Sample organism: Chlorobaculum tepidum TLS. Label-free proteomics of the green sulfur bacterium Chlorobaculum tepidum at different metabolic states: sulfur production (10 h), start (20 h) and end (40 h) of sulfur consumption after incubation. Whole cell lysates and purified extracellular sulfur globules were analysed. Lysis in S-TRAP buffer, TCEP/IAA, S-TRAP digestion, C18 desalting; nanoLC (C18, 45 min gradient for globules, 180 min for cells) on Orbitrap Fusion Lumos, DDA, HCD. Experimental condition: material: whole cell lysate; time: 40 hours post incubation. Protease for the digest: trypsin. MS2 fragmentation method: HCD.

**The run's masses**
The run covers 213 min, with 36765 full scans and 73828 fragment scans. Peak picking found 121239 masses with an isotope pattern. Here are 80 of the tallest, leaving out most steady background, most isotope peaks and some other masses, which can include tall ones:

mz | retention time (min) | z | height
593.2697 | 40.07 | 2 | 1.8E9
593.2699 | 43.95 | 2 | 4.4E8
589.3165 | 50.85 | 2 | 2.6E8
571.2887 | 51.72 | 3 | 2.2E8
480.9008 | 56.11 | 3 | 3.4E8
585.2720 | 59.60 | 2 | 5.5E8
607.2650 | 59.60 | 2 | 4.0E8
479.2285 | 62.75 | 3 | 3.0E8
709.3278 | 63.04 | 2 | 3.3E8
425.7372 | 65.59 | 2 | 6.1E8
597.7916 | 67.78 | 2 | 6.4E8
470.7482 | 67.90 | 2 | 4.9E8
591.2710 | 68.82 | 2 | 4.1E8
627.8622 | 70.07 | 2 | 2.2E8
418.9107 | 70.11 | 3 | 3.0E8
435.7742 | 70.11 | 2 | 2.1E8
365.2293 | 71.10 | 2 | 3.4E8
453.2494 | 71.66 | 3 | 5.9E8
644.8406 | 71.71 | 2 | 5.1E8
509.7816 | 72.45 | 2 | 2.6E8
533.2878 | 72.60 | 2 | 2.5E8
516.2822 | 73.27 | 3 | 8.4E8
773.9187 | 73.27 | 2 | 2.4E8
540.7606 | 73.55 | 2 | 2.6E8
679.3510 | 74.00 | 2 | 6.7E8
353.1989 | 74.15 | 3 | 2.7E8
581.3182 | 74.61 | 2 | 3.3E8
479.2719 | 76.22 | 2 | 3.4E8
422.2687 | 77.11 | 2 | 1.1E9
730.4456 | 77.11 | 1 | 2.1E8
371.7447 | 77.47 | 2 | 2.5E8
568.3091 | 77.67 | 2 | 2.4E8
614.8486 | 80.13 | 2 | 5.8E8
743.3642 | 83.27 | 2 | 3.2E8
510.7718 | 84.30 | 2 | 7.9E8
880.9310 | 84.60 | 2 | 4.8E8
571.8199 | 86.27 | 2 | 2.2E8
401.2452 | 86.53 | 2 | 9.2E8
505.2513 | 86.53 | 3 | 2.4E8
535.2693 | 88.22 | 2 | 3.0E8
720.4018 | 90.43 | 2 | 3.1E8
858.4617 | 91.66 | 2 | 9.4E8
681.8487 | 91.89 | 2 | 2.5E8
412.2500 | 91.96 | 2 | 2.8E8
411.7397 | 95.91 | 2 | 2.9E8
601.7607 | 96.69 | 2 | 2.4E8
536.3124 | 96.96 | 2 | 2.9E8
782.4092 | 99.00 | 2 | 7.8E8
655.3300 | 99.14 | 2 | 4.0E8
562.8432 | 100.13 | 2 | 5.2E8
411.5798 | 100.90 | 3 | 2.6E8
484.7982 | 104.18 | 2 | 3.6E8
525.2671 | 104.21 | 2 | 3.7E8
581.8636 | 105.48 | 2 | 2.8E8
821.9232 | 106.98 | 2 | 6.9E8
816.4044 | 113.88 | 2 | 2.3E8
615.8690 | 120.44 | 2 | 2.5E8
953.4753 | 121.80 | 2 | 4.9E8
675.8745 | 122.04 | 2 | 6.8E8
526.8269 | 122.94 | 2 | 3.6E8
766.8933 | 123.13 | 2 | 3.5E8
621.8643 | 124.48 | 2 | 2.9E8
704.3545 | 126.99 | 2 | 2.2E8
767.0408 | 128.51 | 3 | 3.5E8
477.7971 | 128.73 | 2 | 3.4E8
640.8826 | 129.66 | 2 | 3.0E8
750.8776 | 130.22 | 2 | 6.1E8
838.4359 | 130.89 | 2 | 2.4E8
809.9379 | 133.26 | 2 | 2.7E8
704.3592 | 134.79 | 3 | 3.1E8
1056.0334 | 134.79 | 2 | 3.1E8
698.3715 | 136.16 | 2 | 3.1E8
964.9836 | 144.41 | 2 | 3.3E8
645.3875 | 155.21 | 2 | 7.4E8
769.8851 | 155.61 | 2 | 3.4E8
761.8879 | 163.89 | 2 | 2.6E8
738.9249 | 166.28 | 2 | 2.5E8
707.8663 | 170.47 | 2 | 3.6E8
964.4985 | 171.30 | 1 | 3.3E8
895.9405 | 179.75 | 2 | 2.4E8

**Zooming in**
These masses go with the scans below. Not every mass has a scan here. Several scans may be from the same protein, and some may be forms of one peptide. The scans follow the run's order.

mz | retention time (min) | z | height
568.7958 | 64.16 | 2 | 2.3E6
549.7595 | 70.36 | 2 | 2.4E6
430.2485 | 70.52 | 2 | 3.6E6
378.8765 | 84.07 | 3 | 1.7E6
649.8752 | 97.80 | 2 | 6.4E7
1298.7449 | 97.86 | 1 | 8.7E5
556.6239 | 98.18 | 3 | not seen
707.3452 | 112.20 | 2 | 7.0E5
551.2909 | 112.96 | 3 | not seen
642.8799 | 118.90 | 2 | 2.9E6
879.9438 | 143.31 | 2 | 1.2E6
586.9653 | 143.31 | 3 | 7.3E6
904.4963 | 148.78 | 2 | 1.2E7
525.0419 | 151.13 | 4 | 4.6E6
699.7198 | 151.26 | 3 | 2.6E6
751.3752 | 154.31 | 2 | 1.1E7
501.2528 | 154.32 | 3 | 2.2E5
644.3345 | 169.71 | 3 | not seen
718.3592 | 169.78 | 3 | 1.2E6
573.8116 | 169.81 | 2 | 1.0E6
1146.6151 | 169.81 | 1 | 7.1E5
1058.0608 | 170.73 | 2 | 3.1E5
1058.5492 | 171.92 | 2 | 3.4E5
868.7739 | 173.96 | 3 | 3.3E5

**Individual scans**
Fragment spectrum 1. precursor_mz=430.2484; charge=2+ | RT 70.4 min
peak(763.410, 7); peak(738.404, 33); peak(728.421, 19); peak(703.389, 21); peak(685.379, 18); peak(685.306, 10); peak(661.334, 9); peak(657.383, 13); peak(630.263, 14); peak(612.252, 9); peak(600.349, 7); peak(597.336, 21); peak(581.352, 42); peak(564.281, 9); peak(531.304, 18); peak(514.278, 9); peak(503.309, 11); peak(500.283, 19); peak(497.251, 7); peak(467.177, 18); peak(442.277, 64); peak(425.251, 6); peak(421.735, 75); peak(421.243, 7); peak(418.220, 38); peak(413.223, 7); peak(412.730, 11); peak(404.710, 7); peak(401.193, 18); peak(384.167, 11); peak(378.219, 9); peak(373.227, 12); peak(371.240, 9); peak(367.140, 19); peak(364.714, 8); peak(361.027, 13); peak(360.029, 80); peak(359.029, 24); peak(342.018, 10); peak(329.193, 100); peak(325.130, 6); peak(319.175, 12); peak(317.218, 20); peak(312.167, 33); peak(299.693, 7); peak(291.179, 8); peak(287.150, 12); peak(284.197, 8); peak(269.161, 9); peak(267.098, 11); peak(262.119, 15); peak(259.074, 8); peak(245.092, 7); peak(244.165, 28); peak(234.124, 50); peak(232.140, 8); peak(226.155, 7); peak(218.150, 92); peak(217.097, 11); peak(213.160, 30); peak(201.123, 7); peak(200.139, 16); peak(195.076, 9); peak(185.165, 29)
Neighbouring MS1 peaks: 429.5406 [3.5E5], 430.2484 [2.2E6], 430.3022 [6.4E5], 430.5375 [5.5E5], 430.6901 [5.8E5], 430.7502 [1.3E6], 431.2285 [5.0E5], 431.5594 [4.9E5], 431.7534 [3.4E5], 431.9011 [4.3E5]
Putative peptide: NFRIPGR
Estimated probability: 99%
Not ruled out: -
Protein: Iron-sulfur cluster-binding protein, gltD family (CT2247, Q8KAB6)
Assigned peaks: 232.14 (y2), 234.12 (a2), 245.09 (b2-NH3), 262.12 (b2), 291.18 (y5-NH3++), 299.69 (y5++), 312.17 (y3-NH3), 329.19 (y3), 364.71 (y6-NH3++), 373.23 (y6++), 401.19 (b3-NH3), 418.22 (b3), 421.24 (p-H2O++), 421.74 (p-NH3++), 425.25 (y4-NH3), 442.28 (y4), 503.31 (a4), 514.28 (b4-NH3), 531.30 (b4), 581.35 (y5-NH3), 657.38 (a6), 685.38 (b6), 728.42 (y6-NH3)

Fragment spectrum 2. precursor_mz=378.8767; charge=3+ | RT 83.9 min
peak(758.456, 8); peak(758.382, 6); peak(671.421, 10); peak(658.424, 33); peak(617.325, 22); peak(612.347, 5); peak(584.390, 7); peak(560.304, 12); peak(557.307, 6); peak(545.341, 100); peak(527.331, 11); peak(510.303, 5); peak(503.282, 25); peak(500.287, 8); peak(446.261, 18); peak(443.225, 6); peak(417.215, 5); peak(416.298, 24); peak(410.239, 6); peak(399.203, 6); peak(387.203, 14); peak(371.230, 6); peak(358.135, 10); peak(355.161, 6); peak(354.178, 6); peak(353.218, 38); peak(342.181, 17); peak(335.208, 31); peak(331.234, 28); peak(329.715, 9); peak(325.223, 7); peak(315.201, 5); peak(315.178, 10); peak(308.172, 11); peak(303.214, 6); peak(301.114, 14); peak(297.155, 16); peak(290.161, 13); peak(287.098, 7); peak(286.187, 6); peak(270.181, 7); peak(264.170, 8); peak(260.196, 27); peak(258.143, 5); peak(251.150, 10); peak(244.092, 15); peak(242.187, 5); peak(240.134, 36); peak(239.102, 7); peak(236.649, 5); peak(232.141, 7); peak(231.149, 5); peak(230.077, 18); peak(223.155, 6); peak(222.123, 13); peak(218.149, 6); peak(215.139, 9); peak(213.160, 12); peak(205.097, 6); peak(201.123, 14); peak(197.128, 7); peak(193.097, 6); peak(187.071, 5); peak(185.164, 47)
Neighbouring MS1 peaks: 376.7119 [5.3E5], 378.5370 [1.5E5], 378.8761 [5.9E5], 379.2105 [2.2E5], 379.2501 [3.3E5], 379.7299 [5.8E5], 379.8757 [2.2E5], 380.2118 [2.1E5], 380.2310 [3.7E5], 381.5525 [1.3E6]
Putative peptide: EKLFGGGDALK
Estimated probability: 99%
Not ruled out: -
Protein: Iron-sulfur cluster-binding protein, gltD family (CT2247, Q8KAB6)
Assigned peaks: 230.08 (int(GGD)), 240.13 (b2-H2O), 242.19 (y2-H2O), 244.09 (int(GDA)), 258.14 (b2), 260.20 (y2), 287.10 (int(GGGD)), 301.11 (int(GGDA)), 331.23 (y3), 353.22 (b3-H2O), 371.23 (b3), 446.26 (y4), 500.29 (b4-H2O), 503.28 (y5), 557.31 (b5-H2O), 560.30 (y6), 617.33 (y7)

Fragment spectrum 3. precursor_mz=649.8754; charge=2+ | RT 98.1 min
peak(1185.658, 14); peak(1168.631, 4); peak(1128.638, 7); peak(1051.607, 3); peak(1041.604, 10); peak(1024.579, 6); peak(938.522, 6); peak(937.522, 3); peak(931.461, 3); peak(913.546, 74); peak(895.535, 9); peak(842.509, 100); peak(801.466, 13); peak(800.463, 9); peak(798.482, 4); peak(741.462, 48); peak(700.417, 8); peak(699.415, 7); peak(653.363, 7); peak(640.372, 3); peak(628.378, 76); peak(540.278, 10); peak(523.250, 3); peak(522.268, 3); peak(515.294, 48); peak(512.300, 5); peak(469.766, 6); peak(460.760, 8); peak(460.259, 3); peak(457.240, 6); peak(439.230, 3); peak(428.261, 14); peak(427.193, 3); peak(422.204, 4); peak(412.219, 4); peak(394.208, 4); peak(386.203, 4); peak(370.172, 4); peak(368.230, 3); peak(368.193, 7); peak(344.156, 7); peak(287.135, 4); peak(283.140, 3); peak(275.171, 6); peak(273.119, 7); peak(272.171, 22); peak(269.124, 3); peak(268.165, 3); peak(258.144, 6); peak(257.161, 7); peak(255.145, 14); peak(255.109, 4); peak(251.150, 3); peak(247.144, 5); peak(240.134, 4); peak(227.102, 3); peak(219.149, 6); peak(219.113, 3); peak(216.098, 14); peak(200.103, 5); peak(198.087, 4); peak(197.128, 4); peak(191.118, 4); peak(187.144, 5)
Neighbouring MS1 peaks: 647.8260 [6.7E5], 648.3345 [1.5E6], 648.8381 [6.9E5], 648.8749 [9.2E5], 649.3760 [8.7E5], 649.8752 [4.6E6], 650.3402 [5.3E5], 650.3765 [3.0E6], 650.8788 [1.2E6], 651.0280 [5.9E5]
Putative peptide: LGSQATIISGVPR
Estimated probability: 99%
Not ruled out: -
Protein: Iron-sulfur cluster-binding protein, gltD family (CT2247, Q8KAB6)
Assigned peaks: 197.13 (int(VP)), 198.09 (int(SQ-H2O)), 200.10 (int(QA)), 216.10 (int(SQ)), 240.13 (b3-H2O), 255.11 (int(GSQ-H2O)), 255.15 (y2-NH3), 258.14 (b3), 269.12 (int(SQA-H2O)), 272.17 (y2), 273.12 (int(GSQ)), 287.14 (int(SQA)), 344.16 (int(GSQA)), 368.19 (b4-H2O), 386.20 (b4), 428.26 (y4), 439.23 (b5-H2O), 457.24 (b5), 512.30 (y10-H2O++), 515.29 (y5), 540.28 (b6-H2O), 628.38 (y6), 653.36 (b7-H2O), 741.46 (y7), 842.51 (y8), 895.54 (y9-H2O), 913.55 (y9), 1024.58 (y10-NH3), 1041.60 (y10), 1128.64 (y11), 1168.63 (y12-NH3), 1185.66 (y12)

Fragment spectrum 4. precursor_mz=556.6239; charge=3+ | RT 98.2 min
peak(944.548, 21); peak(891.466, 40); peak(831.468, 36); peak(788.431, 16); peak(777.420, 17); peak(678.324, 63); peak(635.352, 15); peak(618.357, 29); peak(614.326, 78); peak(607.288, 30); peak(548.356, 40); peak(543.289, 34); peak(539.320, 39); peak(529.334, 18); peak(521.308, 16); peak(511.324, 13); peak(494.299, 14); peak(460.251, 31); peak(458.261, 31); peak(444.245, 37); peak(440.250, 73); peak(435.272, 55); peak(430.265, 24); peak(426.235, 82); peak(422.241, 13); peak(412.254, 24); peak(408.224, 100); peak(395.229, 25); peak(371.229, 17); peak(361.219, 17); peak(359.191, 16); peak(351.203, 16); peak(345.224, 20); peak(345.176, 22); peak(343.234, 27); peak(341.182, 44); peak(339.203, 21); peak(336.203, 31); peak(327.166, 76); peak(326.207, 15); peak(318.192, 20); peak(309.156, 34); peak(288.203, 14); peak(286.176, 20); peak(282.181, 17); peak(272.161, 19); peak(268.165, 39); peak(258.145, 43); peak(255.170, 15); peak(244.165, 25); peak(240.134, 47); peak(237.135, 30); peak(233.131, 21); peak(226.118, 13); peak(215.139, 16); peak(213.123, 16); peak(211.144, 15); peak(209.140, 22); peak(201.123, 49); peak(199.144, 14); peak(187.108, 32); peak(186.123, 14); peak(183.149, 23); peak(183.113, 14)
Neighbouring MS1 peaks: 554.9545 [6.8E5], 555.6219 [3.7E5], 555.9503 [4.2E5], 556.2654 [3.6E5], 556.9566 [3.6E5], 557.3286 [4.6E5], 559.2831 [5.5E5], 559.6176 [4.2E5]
Putative peptide: HVVVIGDGNVAM[Oxidation]DVAR
Estimated probability: 75%
Not ruled out: HVVVIGDGNVSMDVAR [25%]
Another sequence also explains some of the peaks.
Protein: Iron-sulfur cluster-binding protein, gltD family (CT2247, Q8KAB6), if the peptide is right
Assigned peaks for the leading candidate: 209.14 (a2), 237.14 (b2), 318.19 (b3-H2O), 336.20 (b3), 345.22 (y3), 435.27 (b4), 460.25 (y4), 543.29 (y5-CH4SO), 548.36 (b5), 607.29 (y5), 614.33 (y6-CH4SO), 678.32 (y6), 777.42 (b8), 891.47 (b9)

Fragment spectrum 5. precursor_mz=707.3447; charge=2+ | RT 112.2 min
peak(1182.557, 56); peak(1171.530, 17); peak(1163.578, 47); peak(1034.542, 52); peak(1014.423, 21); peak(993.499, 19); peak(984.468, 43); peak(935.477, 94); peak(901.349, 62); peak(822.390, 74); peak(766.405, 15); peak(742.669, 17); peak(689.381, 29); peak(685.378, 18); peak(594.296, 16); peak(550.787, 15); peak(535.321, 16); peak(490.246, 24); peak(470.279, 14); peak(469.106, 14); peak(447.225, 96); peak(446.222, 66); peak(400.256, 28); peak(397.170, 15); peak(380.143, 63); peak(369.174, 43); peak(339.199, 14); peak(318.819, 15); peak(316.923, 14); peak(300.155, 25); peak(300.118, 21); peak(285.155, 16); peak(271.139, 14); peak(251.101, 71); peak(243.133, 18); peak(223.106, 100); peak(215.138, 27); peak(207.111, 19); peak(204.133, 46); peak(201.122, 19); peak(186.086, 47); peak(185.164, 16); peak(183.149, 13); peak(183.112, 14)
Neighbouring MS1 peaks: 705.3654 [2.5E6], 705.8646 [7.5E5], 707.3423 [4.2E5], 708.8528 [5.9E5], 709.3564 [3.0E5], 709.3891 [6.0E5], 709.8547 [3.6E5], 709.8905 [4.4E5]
Putative peptide: SYEVLGDDIPVGK plus a sodium ion in place of a proton (+21.982 Da), site not determined
Estimated probability: 90%
Not ruled out: -
Protein: Iron-sulfur cluster-binding protein, gltD family (CT2247, Q8KAB6)
Assigned peaks: 204.13 (y2), 223.11 (a2), 251.10 (b2), 380.14 (b3), 400.26 (y4), 822.39 (y8), 901.35 (b8), 935.48 (y9), 1014.42 (b9), 1034.54 (y10), 1163.58 (y11)

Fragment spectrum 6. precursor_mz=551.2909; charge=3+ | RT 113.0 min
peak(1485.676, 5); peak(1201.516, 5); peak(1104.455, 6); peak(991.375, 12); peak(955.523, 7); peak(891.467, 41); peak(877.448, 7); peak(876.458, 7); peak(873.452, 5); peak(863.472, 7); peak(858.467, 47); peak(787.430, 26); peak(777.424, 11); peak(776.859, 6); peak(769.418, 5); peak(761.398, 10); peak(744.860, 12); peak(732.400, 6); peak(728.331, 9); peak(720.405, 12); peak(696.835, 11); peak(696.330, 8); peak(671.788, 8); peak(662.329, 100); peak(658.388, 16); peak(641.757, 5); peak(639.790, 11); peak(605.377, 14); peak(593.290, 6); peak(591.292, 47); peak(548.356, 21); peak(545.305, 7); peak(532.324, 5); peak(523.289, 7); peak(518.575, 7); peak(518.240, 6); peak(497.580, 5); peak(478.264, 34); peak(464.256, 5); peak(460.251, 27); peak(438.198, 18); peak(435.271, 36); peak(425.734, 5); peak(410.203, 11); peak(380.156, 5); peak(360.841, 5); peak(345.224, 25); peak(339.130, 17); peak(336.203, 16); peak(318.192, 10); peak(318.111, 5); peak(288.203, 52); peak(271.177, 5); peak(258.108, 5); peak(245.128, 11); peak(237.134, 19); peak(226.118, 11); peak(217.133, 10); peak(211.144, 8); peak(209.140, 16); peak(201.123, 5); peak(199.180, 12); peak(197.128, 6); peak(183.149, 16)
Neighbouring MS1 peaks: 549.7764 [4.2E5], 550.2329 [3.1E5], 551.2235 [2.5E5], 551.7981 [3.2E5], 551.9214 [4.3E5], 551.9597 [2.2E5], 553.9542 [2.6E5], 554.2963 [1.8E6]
Putative peptide: HVVVIGDGNVAMDVAR
Estimated probability: 99%
Not ruled out: -
Protein: Iron-sulfur cluster-binding protein, gltD family (CT2247, Q8KAB6)
Assigned peaks: 209.14 (a2), 237.13 (b2), 318.11 (int(AMD)), 318.19 (b3-H2O), 336.20 (b3), 345.22 (y3), 435.27 (b4), 460.25 (y4), 548.36 (b5), 591.29 (y5), 605.38 (b6), 662.33 (y6), 720.41 (b7), 761.40 (y7), 777.42 (b8), 863.47 (a9), 873.45 (b9-H2O), 891.47 (b9)

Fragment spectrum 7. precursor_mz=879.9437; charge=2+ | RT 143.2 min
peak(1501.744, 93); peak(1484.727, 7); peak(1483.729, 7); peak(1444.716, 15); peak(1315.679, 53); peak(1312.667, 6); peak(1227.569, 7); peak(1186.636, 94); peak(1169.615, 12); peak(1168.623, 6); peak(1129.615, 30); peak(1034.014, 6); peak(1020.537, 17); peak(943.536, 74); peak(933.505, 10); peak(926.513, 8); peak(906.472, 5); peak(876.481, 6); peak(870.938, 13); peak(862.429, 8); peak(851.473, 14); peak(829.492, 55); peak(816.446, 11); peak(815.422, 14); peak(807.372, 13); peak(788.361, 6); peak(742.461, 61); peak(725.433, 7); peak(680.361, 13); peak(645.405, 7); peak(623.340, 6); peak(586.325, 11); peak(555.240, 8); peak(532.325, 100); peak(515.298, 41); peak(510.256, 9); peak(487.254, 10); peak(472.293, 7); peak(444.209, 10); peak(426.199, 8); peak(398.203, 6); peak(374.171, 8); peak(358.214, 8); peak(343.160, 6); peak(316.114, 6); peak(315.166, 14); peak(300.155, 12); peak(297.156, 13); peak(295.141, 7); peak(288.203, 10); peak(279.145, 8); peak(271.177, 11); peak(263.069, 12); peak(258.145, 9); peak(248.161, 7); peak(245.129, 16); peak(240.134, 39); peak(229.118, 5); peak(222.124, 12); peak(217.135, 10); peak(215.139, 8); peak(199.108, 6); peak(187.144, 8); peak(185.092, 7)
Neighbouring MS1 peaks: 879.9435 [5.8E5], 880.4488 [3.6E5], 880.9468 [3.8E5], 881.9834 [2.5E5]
Putative peptide: EKGEEGWNSPIPFLR
Estimated probability: 99%
Not ruled out: -
Protein: Iron-sulfur cluster-binding protein, gltD family (CT2247, Q8KAB6)
Assigned peaks: 185.09 (int(SP)), 217.14 (int(PF-CO)), 240.13 (b2-H2O), 245.13 (int(PF)), 258.15 (b2), 271.18 (y2-NH3), 288.20 (y2), 297.16 (b3-H2O), 315.17 (b3), 316.11 (int(GEE)), 358.21 (int(IPF)), 426.20 (b4-H2O), 444.21 (b4), 515.30 (y4-NH3), 532.33 (y4), 555.24 (b5-H2O), 645.41 (y5), 725.43 (y6-NH3), 742.46 (y6), 815.42 (y14++), 829.49 (y7), 870.94 (p-H2O++), 926.51 (y8-NH3), 943.54 (y8), 1129.62 (y9), 1168.62 (y10-H2O), 1169.62 (y10-NH3), 1186.64 (y10), 1227.57 (b11), 1315.68 (y11), 1444.72 (y12), 1483.73 (y13-H2O), 1484.73 (y13-NH3), 1501.74 (y13)

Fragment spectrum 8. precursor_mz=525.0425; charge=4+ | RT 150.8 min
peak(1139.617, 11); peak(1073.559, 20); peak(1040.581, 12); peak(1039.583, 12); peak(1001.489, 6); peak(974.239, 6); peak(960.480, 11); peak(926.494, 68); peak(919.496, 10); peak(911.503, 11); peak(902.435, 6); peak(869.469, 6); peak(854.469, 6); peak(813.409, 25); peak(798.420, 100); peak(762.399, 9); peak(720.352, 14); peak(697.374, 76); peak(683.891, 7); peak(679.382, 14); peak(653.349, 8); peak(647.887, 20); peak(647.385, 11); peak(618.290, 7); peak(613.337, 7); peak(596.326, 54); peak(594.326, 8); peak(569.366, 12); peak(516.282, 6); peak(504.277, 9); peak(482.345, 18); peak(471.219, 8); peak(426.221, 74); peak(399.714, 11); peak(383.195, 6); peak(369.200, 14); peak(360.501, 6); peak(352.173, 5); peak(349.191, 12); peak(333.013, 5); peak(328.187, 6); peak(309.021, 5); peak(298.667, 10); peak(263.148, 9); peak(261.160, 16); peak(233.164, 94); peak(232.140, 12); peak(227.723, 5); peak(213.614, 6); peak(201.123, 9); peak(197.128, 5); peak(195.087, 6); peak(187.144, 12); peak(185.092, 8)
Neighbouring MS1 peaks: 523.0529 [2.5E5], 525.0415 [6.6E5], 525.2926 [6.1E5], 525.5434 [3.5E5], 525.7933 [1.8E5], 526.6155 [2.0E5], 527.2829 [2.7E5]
Putative peptide: LFGGGDALKVDLITTAVGHGR
Estimated probability: 99%
Not ruled out: -
Protein: Iron-sulfur cluster-binding protein, gltD family (CT2247, Q8KAB6)
Assigned peaks: 195.09 (int(GH)), 213.61 (y4++), 232.14 (y2), 233.16 (a2), 261.16 (b2), 263.15 (y5++), 298.67 (y6++), 328.19 (int(VDL)), 349.19 (y7++), 352.17 (y3-NH3), 369.20 (y3), 399.71 (y8++), 426.22 (y4), 596.33 (y6), 618.29 (b7), 683.89 (y13++), 697.37 (y7), 798.42 (y8), 911.50 (y9), 1073.56 (b11), 1139.62 (y11)

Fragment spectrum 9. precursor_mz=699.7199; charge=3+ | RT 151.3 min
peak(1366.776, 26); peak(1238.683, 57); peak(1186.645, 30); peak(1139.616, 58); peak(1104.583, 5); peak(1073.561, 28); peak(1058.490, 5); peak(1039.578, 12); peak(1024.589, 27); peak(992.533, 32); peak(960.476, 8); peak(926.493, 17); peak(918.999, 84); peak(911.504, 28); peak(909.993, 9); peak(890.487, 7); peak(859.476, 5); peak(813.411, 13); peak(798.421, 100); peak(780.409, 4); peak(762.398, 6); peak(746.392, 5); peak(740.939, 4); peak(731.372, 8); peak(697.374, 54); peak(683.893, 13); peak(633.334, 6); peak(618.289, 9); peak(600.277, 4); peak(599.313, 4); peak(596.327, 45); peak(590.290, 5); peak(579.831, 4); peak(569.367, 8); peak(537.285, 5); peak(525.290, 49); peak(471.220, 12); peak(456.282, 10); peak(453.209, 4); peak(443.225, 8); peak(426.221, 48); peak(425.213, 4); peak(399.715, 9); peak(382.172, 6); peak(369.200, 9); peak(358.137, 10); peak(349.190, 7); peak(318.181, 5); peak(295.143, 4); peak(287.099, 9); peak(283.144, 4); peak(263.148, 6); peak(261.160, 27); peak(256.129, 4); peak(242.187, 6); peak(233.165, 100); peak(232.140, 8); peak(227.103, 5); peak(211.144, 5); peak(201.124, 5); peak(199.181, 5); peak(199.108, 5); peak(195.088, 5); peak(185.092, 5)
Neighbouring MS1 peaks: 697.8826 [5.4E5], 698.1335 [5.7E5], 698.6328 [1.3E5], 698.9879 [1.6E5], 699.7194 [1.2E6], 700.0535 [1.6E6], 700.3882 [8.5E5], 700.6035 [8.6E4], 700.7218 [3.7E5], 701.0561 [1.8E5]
The same neutral mass as scan 8, in a different charge state. Recurring here: scan 8's y6, y7, y7++, y8, y8++, y9, y11 and y13++.
Putative peptide: LFGGGDALKVDLITTAVGHGR
Estimated probability: 99%
Not ruled out: -
Protein: Iron-sulfur cluster-binding protein, gltD family (CT2247, Q8KAB6)
Assigned peaks: 195.09 (int(GH)), 232.14 (y2), 233.17 (a2), 242.19 (int(LK)), 261.16 (b2), 263.15 (y5++), 287.10 (int(GGGD)), 318.18 (b3), 349.19 (y7++), 369.20 (y3), 399.72 (y8++), 426.22 (y4), 456.28 (int(LKVD)), 525.29 (y5), 537.29 (b11++), 590.29 (a7), 596.33 (y6), 600.28 (b7-H2O), 618.29 (b7), 683.89 (y13++), 697.37 (y7), 731.37 (b8), 780.41 (y8-H2O), 798.42 (y8), 890.49 (y18++), 909.99 (y19-H2O++), 911.50 (y9), 919.00 (y19++), 992.53 (y20++), 1024.59 (y10), 1073.56 (b11), 1139.62 (y11), 1186.65 (b12), 1238.68 (y12), 1366.78 (y13)

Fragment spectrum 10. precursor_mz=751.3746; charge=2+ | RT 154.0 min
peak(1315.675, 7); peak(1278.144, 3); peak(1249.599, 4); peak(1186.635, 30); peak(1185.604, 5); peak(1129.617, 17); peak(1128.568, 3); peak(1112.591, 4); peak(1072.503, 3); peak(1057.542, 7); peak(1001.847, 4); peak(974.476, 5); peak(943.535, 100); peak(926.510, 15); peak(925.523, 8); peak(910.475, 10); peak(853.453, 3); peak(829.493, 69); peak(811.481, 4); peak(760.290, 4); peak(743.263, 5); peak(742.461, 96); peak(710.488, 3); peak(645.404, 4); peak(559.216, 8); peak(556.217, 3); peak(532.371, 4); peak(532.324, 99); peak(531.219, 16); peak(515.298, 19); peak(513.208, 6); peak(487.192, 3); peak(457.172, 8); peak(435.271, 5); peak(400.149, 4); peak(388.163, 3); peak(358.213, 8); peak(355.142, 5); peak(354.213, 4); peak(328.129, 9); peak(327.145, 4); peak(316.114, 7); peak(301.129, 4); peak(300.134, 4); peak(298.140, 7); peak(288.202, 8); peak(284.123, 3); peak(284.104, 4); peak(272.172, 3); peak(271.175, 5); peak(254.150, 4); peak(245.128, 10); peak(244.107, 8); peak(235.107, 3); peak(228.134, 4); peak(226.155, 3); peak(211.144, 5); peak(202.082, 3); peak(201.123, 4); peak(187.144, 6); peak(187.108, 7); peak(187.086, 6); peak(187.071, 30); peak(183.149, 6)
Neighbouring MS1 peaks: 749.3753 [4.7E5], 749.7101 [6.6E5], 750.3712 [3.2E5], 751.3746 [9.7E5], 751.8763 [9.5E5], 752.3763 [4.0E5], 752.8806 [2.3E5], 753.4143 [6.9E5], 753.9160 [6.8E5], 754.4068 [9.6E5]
Compared with scan 7, the neutral mass is about 257.14 Da lighter. Recurring here: scan 7's y4, y5, y6, y7, y8, y9, y10 and y11. Shifted by that mass: that scan's b4 to 187.07 (b2 here).
Putative peptide: GEEGWNSPIPFLR
Estimated probability: 99%
Not ruled out: -
Protein: Iron-sulfur cluster-binding protein, gltD family (CT2247, Q8KAB6)
Assigned peaks: 183.15 (int(PI-CO)), 187.07 (b2), 202.08 (int(NS)), 211.14 (int(PI)), 244.11 (int(GW)), 245.13 (int(PF)), 271.18 (y2-NH3), 288.20 (y2), 301.13 (int(WN)), 316.11 (b3), 358.21 (int(IPF)), 388.16 (int(WNS)), 435.27 (y3), 487.19 (int(EGWN)), 515.30 (y4-NH3), 531.22 (a5), 532.32 (y4), 559.22 (b5), 645.40 (y5), 742.46 (y6), 743.26 (b7-NH3), 760.29 (b7), 811.48 (y7-H2O), 829.49 (y7), 925.52 (y8-H2O), 926.51 (y8-NH3), 943.54 (y8), 1112.59 (y9-NH3), 1129.62 (y9), 1186.64 (y10), 1315.68 (y11)

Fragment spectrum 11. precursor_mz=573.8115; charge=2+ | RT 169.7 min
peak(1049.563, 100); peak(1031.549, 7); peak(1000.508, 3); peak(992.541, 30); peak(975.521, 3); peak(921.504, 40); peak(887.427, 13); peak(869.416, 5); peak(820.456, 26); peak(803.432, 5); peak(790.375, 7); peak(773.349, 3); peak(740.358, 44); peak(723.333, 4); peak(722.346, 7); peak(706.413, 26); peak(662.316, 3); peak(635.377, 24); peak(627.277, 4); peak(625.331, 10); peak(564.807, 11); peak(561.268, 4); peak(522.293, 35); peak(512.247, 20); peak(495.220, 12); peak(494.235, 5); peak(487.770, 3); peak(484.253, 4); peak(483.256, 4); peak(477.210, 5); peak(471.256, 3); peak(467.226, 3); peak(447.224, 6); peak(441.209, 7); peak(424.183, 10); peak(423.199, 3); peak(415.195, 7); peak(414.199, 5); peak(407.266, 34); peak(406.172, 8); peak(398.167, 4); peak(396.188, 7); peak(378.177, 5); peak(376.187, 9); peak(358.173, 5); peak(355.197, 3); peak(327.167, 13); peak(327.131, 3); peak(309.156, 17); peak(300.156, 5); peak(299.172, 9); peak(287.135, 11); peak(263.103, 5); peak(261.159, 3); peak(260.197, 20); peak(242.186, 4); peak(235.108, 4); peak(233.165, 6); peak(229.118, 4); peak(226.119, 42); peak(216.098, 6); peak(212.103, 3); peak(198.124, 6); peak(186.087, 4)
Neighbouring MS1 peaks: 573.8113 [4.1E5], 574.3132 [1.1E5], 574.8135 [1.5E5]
Putative peptide: PGATNAIDFLK
Estimated probability: 99%
Not ruled out: -
Protein: Iron-sulfur cluster-binding protein, gltD family (CT2247, Q8KAB6)
Assigned peaks: 186.09 (int(NA)), 198.12 (a3), 216.10 (int(TN)), 226.12 (b3), 229.12 (int(ID)), 233.17 (int(FL-CO)), 235.11 (int(DF-CO)), 242.19 (y2-H2O), 260.20 (y2), 261.16 (int(FL)), 263.10 (int(DF)), 287.14 (int(ATN)), 299.17 (a4), 300.16 (int(AID)), 309.16 (b4-H2O), 327.17 (b4), 358.17 (int(ATNA)), 376.19 (int(IDF)), 407.27 (y3), 414.20 (int(NAID)), 423.20 (b5-H2O), 424.18 (b5-NH3), 441.21 (b5), 447.22 (int(AIDF)), 484.25 (a6), 487.77 (y9-H2O++), 494.24 (b6-H2O), 495.22 (b6-NH3), 512.25 (b6), 522.29 (y4), 564.81 (p-H2O++), 625.33 (b7), 635.38 (y5), 706.41 (y6), 722.35 (b8-H2O), 723.33 (b8-NH3), 740.36 (b8), 803.43 (y7-NH3), 820.46 (y7), 869.42 (b9-H2O), 887.43 (b9), 921.50 (y8), 975.52 (y9-NH3), 992.54 (y9), 1000.51 (b10), 1031.55 (y10-H2O), 1049.56 (y10)

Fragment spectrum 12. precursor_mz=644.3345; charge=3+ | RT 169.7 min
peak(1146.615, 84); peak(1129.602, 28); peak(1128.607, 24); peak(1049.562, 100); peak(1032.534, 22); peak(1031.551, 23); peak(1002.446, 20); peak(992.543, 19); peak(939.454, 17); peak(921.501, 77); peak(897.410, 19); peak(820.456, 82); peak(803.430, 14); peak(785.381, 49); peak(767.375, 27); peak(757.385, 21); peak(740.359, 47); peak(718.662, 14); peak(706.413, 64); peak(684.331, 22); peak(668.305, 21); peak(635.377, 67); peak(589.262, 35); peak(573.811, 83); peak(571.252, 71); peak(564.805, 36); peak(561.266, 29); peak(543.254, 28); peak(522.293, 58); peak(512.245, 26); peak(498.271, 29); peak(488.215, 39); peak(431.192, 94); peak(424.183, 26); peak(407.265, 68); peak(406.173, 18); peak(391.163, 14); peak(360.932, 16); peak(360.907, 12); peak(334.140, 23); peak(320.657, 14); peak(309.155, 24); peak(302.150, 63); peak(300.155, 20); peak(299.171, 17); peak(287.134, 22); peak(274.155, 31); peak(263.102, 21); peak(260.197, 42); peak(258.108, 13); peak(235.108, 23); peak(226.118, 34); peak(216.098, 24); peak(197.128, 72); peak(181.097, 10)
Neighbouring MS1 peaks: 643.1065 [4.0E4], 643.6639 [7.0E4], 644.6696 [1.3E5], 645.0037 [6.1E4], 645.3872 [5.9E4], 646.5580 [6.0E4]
Compared with scan 11, this peptide measures about 784.37 Da heavier. The peaks in common include scan 11's y3, y4, y5, y6, y7, y8, y9 and y10.
Putative peptide: PVPGFEGTPGATNAIDFLK
Estimated probability: 99%
Not ruled out: -
Protein: Iron-sulfur cluster-binding protein, gltD family (CT2247, Q8KAB6)
Assigned peaks: 197.13 (b2), 216.10 (int(TN)), 226.12 (int(PGA)), 235.11 (int(DF-CO)), 260.20 (y2), 263.10 (int(DF)), 287.13 (int(ATN)), 299.17 (int(NAI)), 300.16 (int(AID)), 302.15 (int(PGF)), 334.14 (int(GFE)), 391.16 (int(GFEG)), 407.27 (y3), 431.19 (int(PGFE)), 488.22 (int(PGFEG)), 498.27 (b5), 512.25 (int(PGATNA)), 522.29 (y4), 564.81 (y11-H2O++), 573.81 (y11++), 589.26 (int(PGFEGT)), 635.38 (y5), 684.33 (b7), 706.41 (y6), 757.39 (a8), 767.38 (b8-H2O), 785.38 (b8), 803.43 (y7-NH3), 820.46 (y7), 921.50 (y8), 939.45 (b10), 992.54 (y9), 1031.55 (y10-H2O), 1032.53 (y10-NH3), 1049.56 (y10), 1128.61 (y11-H2O), 1129.60 (y11-H2O iso1), 1146.62 (y11)

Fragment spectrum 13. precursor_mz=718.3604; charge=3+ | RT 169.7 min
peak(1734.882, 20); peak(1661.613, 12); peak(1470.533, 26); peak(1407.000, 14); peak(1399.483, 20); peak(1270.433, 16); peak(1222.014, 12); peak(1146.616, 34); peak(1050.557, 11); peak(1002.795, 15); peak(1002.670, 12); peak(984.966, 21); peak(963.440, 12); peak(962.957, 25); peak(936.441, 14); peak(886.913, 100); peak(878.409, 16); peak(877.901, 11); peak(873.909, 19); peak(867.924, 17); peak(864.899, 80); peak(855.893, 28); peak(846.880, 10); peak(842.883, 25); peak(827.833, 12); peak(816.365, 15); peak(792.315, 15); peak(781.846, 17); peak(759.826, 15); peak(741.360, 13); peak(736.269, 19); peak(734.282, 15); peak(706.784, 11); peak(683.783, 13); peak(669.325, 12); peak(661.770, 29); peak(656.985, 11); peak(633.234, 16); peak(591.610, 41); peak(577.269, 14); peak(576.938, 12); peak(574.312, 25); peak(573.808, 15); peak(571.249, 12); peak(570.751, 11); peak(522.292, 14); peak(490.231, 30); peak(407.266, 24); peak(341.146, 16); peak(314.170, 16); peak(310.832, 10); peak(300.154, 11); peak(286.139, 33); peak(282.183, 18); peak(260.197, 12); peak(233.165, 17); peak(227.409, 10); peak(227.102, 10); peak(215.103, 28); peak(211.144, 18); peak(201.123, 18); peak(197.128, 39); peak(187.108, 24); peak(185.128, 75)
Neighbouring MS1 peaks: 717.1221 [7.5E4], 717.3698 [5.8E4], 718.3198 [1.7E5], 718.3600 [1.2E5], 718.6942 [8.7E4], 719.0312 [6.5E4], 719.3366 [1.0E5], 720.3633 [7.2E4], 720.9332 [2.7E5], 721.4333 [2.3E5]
Putative peptide: ALPVPGFEGTPGATNAIDFLK + a potassium ion in place of a proton (+37.956 Da) (site open)
Estimated probability: 40%
Not ruled out: -
Protein: Iron-sulfur cluster-binding protein, gltD family (CT2247, Q8KAB6), if the peptide is right
Assigned peaks: 185.13 (b2), 260.20 (y2), 282.18 (b3), 300.15 (int(AID)), 407.27 (y3), 522.29 (y4), 573.81 (y11++), 656.99 (y19+++), 877.90 (y17-H2O++), 878.41 (y17-NH3++), 886.91 (y17++), 936.44 (y18++), 984.97 (y19++), 1146.62 (y11)

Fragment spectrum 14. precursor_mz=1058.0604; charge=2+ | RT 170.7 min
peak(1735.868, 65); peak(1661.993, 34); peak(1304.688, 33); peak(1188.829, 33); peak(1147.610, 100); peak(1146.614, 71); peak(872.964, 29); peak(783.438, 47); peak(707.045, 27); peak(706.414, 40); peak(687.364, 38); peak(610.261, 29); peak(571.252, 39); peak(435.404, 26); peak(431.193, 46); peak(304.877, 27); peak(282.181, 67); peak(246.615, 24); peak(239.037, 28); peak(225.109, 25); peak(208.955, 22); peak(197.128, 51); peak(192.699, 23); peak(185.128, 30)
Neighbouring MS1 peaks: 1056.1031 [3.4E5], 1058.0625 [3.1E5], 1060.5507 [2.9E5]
Putative peptide: ALPVPGFEGTPGATNAIDFLK
Estimated probability: 90%
Not ruled out: -
Protein: Iron-sulfur cluster-binding protein, gltD family (CT2247, Q8KAB6)
Assigned peaks: 185.13 (b2), 282.18 (b3), 431.19 (int(PGFE)), 706.41 (y6), 1146.61 (y11), 1147.61 (y11 iso1), 1304.69 (y13)

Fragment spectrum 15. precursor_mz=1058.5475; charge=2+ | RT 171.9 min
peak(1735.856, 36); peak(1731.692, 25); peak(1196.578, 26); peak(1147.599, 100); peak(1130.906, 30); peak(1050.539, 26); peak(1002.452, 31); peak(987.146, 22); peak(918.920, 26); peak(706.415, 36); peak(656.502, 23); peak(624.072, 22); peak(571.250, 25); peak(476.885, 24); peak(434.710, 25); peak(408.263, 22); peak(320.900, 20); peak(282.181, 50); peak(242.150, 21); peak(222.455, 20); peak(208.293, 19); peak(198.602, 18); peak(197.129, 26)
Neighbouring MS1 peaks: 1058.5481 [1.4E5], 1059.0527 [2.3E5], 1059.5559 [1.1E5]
Against scan 14, this peptide measures about 0.97 Da heavier. Shared peaks include that scan's b3 and y6. Moved by the same mass: that scan's y11 to 1147.60.
Putative peptide: ALPVPGFEGTPGATN[Deamidated]AIDFLK
Estimated probability: 90%
Not ruled out: -
Protein: Iron-sulfur cluster-binding protein, gltD family (CT2247, Q8KAB6)
Assigned peaks: 282.18 (b3), 706.42 (y6), 1050.54 (y10), 1147.60 (y11), 1735.86 (y17)

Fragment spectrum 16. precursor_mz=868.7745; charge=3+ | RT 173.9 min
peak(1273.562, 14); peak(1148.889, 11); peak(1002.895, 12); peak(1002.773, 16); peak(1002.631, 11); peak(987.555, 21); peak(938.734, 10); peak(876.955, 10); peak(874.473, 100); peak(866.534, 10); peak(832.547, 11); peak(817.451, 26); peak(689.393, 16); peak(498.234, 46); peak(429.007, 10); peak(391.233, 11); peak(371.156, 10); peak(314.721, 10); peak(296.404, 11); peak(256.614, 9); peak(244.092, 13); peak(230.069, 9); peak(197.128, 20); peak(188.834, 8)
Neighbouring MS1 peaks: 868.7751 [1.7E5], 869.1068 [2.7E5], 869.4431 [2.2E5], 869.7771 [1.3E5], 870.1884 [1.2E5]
Putative peptide: NEGTTMHFLTGTVEVLGGASGVTGLR
Estimated probability: 60%
Not ruled out: -
Protein: Iron-sulfur cluster-binding protein, gltD family (CT2247, Q8KAB6), if the peptide is right
Assigned peaks: 244.09 (b2), 689.39 (y7), 817.45 (y9), 874.47 (y10), 987.56 (y11)

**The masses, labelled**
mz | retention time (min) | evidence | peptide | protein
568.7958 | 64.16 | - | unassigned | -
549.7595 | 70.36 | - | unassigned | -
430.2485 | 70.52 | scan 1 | NFRIPGR | Iron-sulfur cluster-binding protein, gltD family (Q8KAB6)
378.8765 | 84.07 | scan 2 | EKLFGGGDALK | Iron-sulfur cluster-binding protein, gltD family (Q8KAB6)
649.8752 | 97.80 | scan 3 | LGSQATIISGVPR | Iron-sulfur cluster-binding protein, gltD family (Q8KAB6)
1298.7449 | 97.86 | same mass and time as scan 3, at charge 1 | LGSQATIISGVPR | Iron-sulfur cluster-binding protein, gltD family (Q8KAB6)
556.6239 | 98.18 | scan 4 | HVVVIGDGNVAM[Oxidation]DVAR (uncertain) | Iron-sulfur cluster-binding protein, gltD family (Q8KAB6), if the peptide is right
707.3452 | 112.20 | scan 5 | SYEVLGDDIPVGK + a sodium ion in place of a proton (+21.982 Da) (site open) | Iron-sulfur cluster-binding protein, gltD family (Q8KAB6)
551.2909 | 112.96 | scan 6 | HVVVIGDGNVAMDVAR | Iron-sulfur cluster-binding protein, gltD family (Q8KAB6)
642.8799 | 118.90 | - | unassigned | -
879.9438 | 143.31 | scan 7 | EKGEEGWNSPIPFLR | Iron-sulfur cluster-binding protein, gltD family (Q8KAB6)
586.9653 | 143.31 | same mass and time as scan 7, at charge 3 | EKGEEGWNSPIPFLR | Iron-sulfur cluster-binding protein, gltD family (Q8KAB6)
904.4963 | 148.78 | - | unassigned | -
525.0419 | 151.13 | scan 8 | LFGGGDALKVDLITTAVGHGR | Iron-sulfur cluster-binding protein, gltD family (Q8KAB6)
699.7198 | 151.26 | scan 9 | LFGGGDALKVDLITTAVGHGR | Iron-sulfur cluster-binding protein, gltD family (Q8KAB6)
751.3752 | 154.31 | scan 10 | GEEGWNSPIPFLR | Iron-sulfur cluster-binding protein, gltD family (Q8KAB6)
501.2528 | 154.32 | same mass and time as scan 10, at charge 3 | GEEGWNSPIPFLR | Iron-sulfur cluster-binding protein, gltD family (Q8KAB6)
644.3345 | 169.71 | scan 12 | PVPGFEGTPGATNAIDFLK | Iron-sulfur cluster-binding protein, gltD family (Q8KAB6)
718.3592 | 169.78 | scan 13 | ALPVPGFEGTPGATNAIDFLK with a potassium ion in place of a proton (+37.956 Da) (unlocalised) (only a guess) | Iron-sulfur cluster-binding protein, gltD family (Q8KAB6), if the peptide is right
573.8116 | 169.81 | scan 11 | PGATNAIDFLK | Iron-sulfur cluster-binding protein, gltD family (Q8KAB6)
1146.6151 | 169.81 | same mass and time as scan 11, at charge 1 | PGATNAIDFLK | Iron-sulfur cluster-binding protein, gltD family (Q8KAB6)
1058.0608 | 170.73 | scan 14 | ALPVPGFEGTPGATNAIDFLK | Iron-sulfur cluster-binding protein, gltD family (Q8KAB6)
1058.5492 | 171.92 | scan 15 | ALPVPGFEGTPGATN[Deamidated]AIDFLK | Iron-sulfur cluster-binding protein, gltD family (Q8KAB6)
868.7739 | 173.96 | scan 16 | NEGTTMHFLTGTVEVLGGASGVTGLR (uncertain) | Iron-sulfur cluster-binding protein, gltD family (Q8KAB6), if the peptide is right

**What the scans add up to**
- Scans 1, 2, 3, 5, 6, 7, 8, 9, 10, 11, 12, 14 and 15: 11 peptides of Iron-sulfur cluster-binding protein, gltD family (CT2247, Q8KAB6). These scans cover residues 242-291, 296-308, 356-370 and 412-441 of its 577 residues. Scans 4, 13 and 16 may belong here too.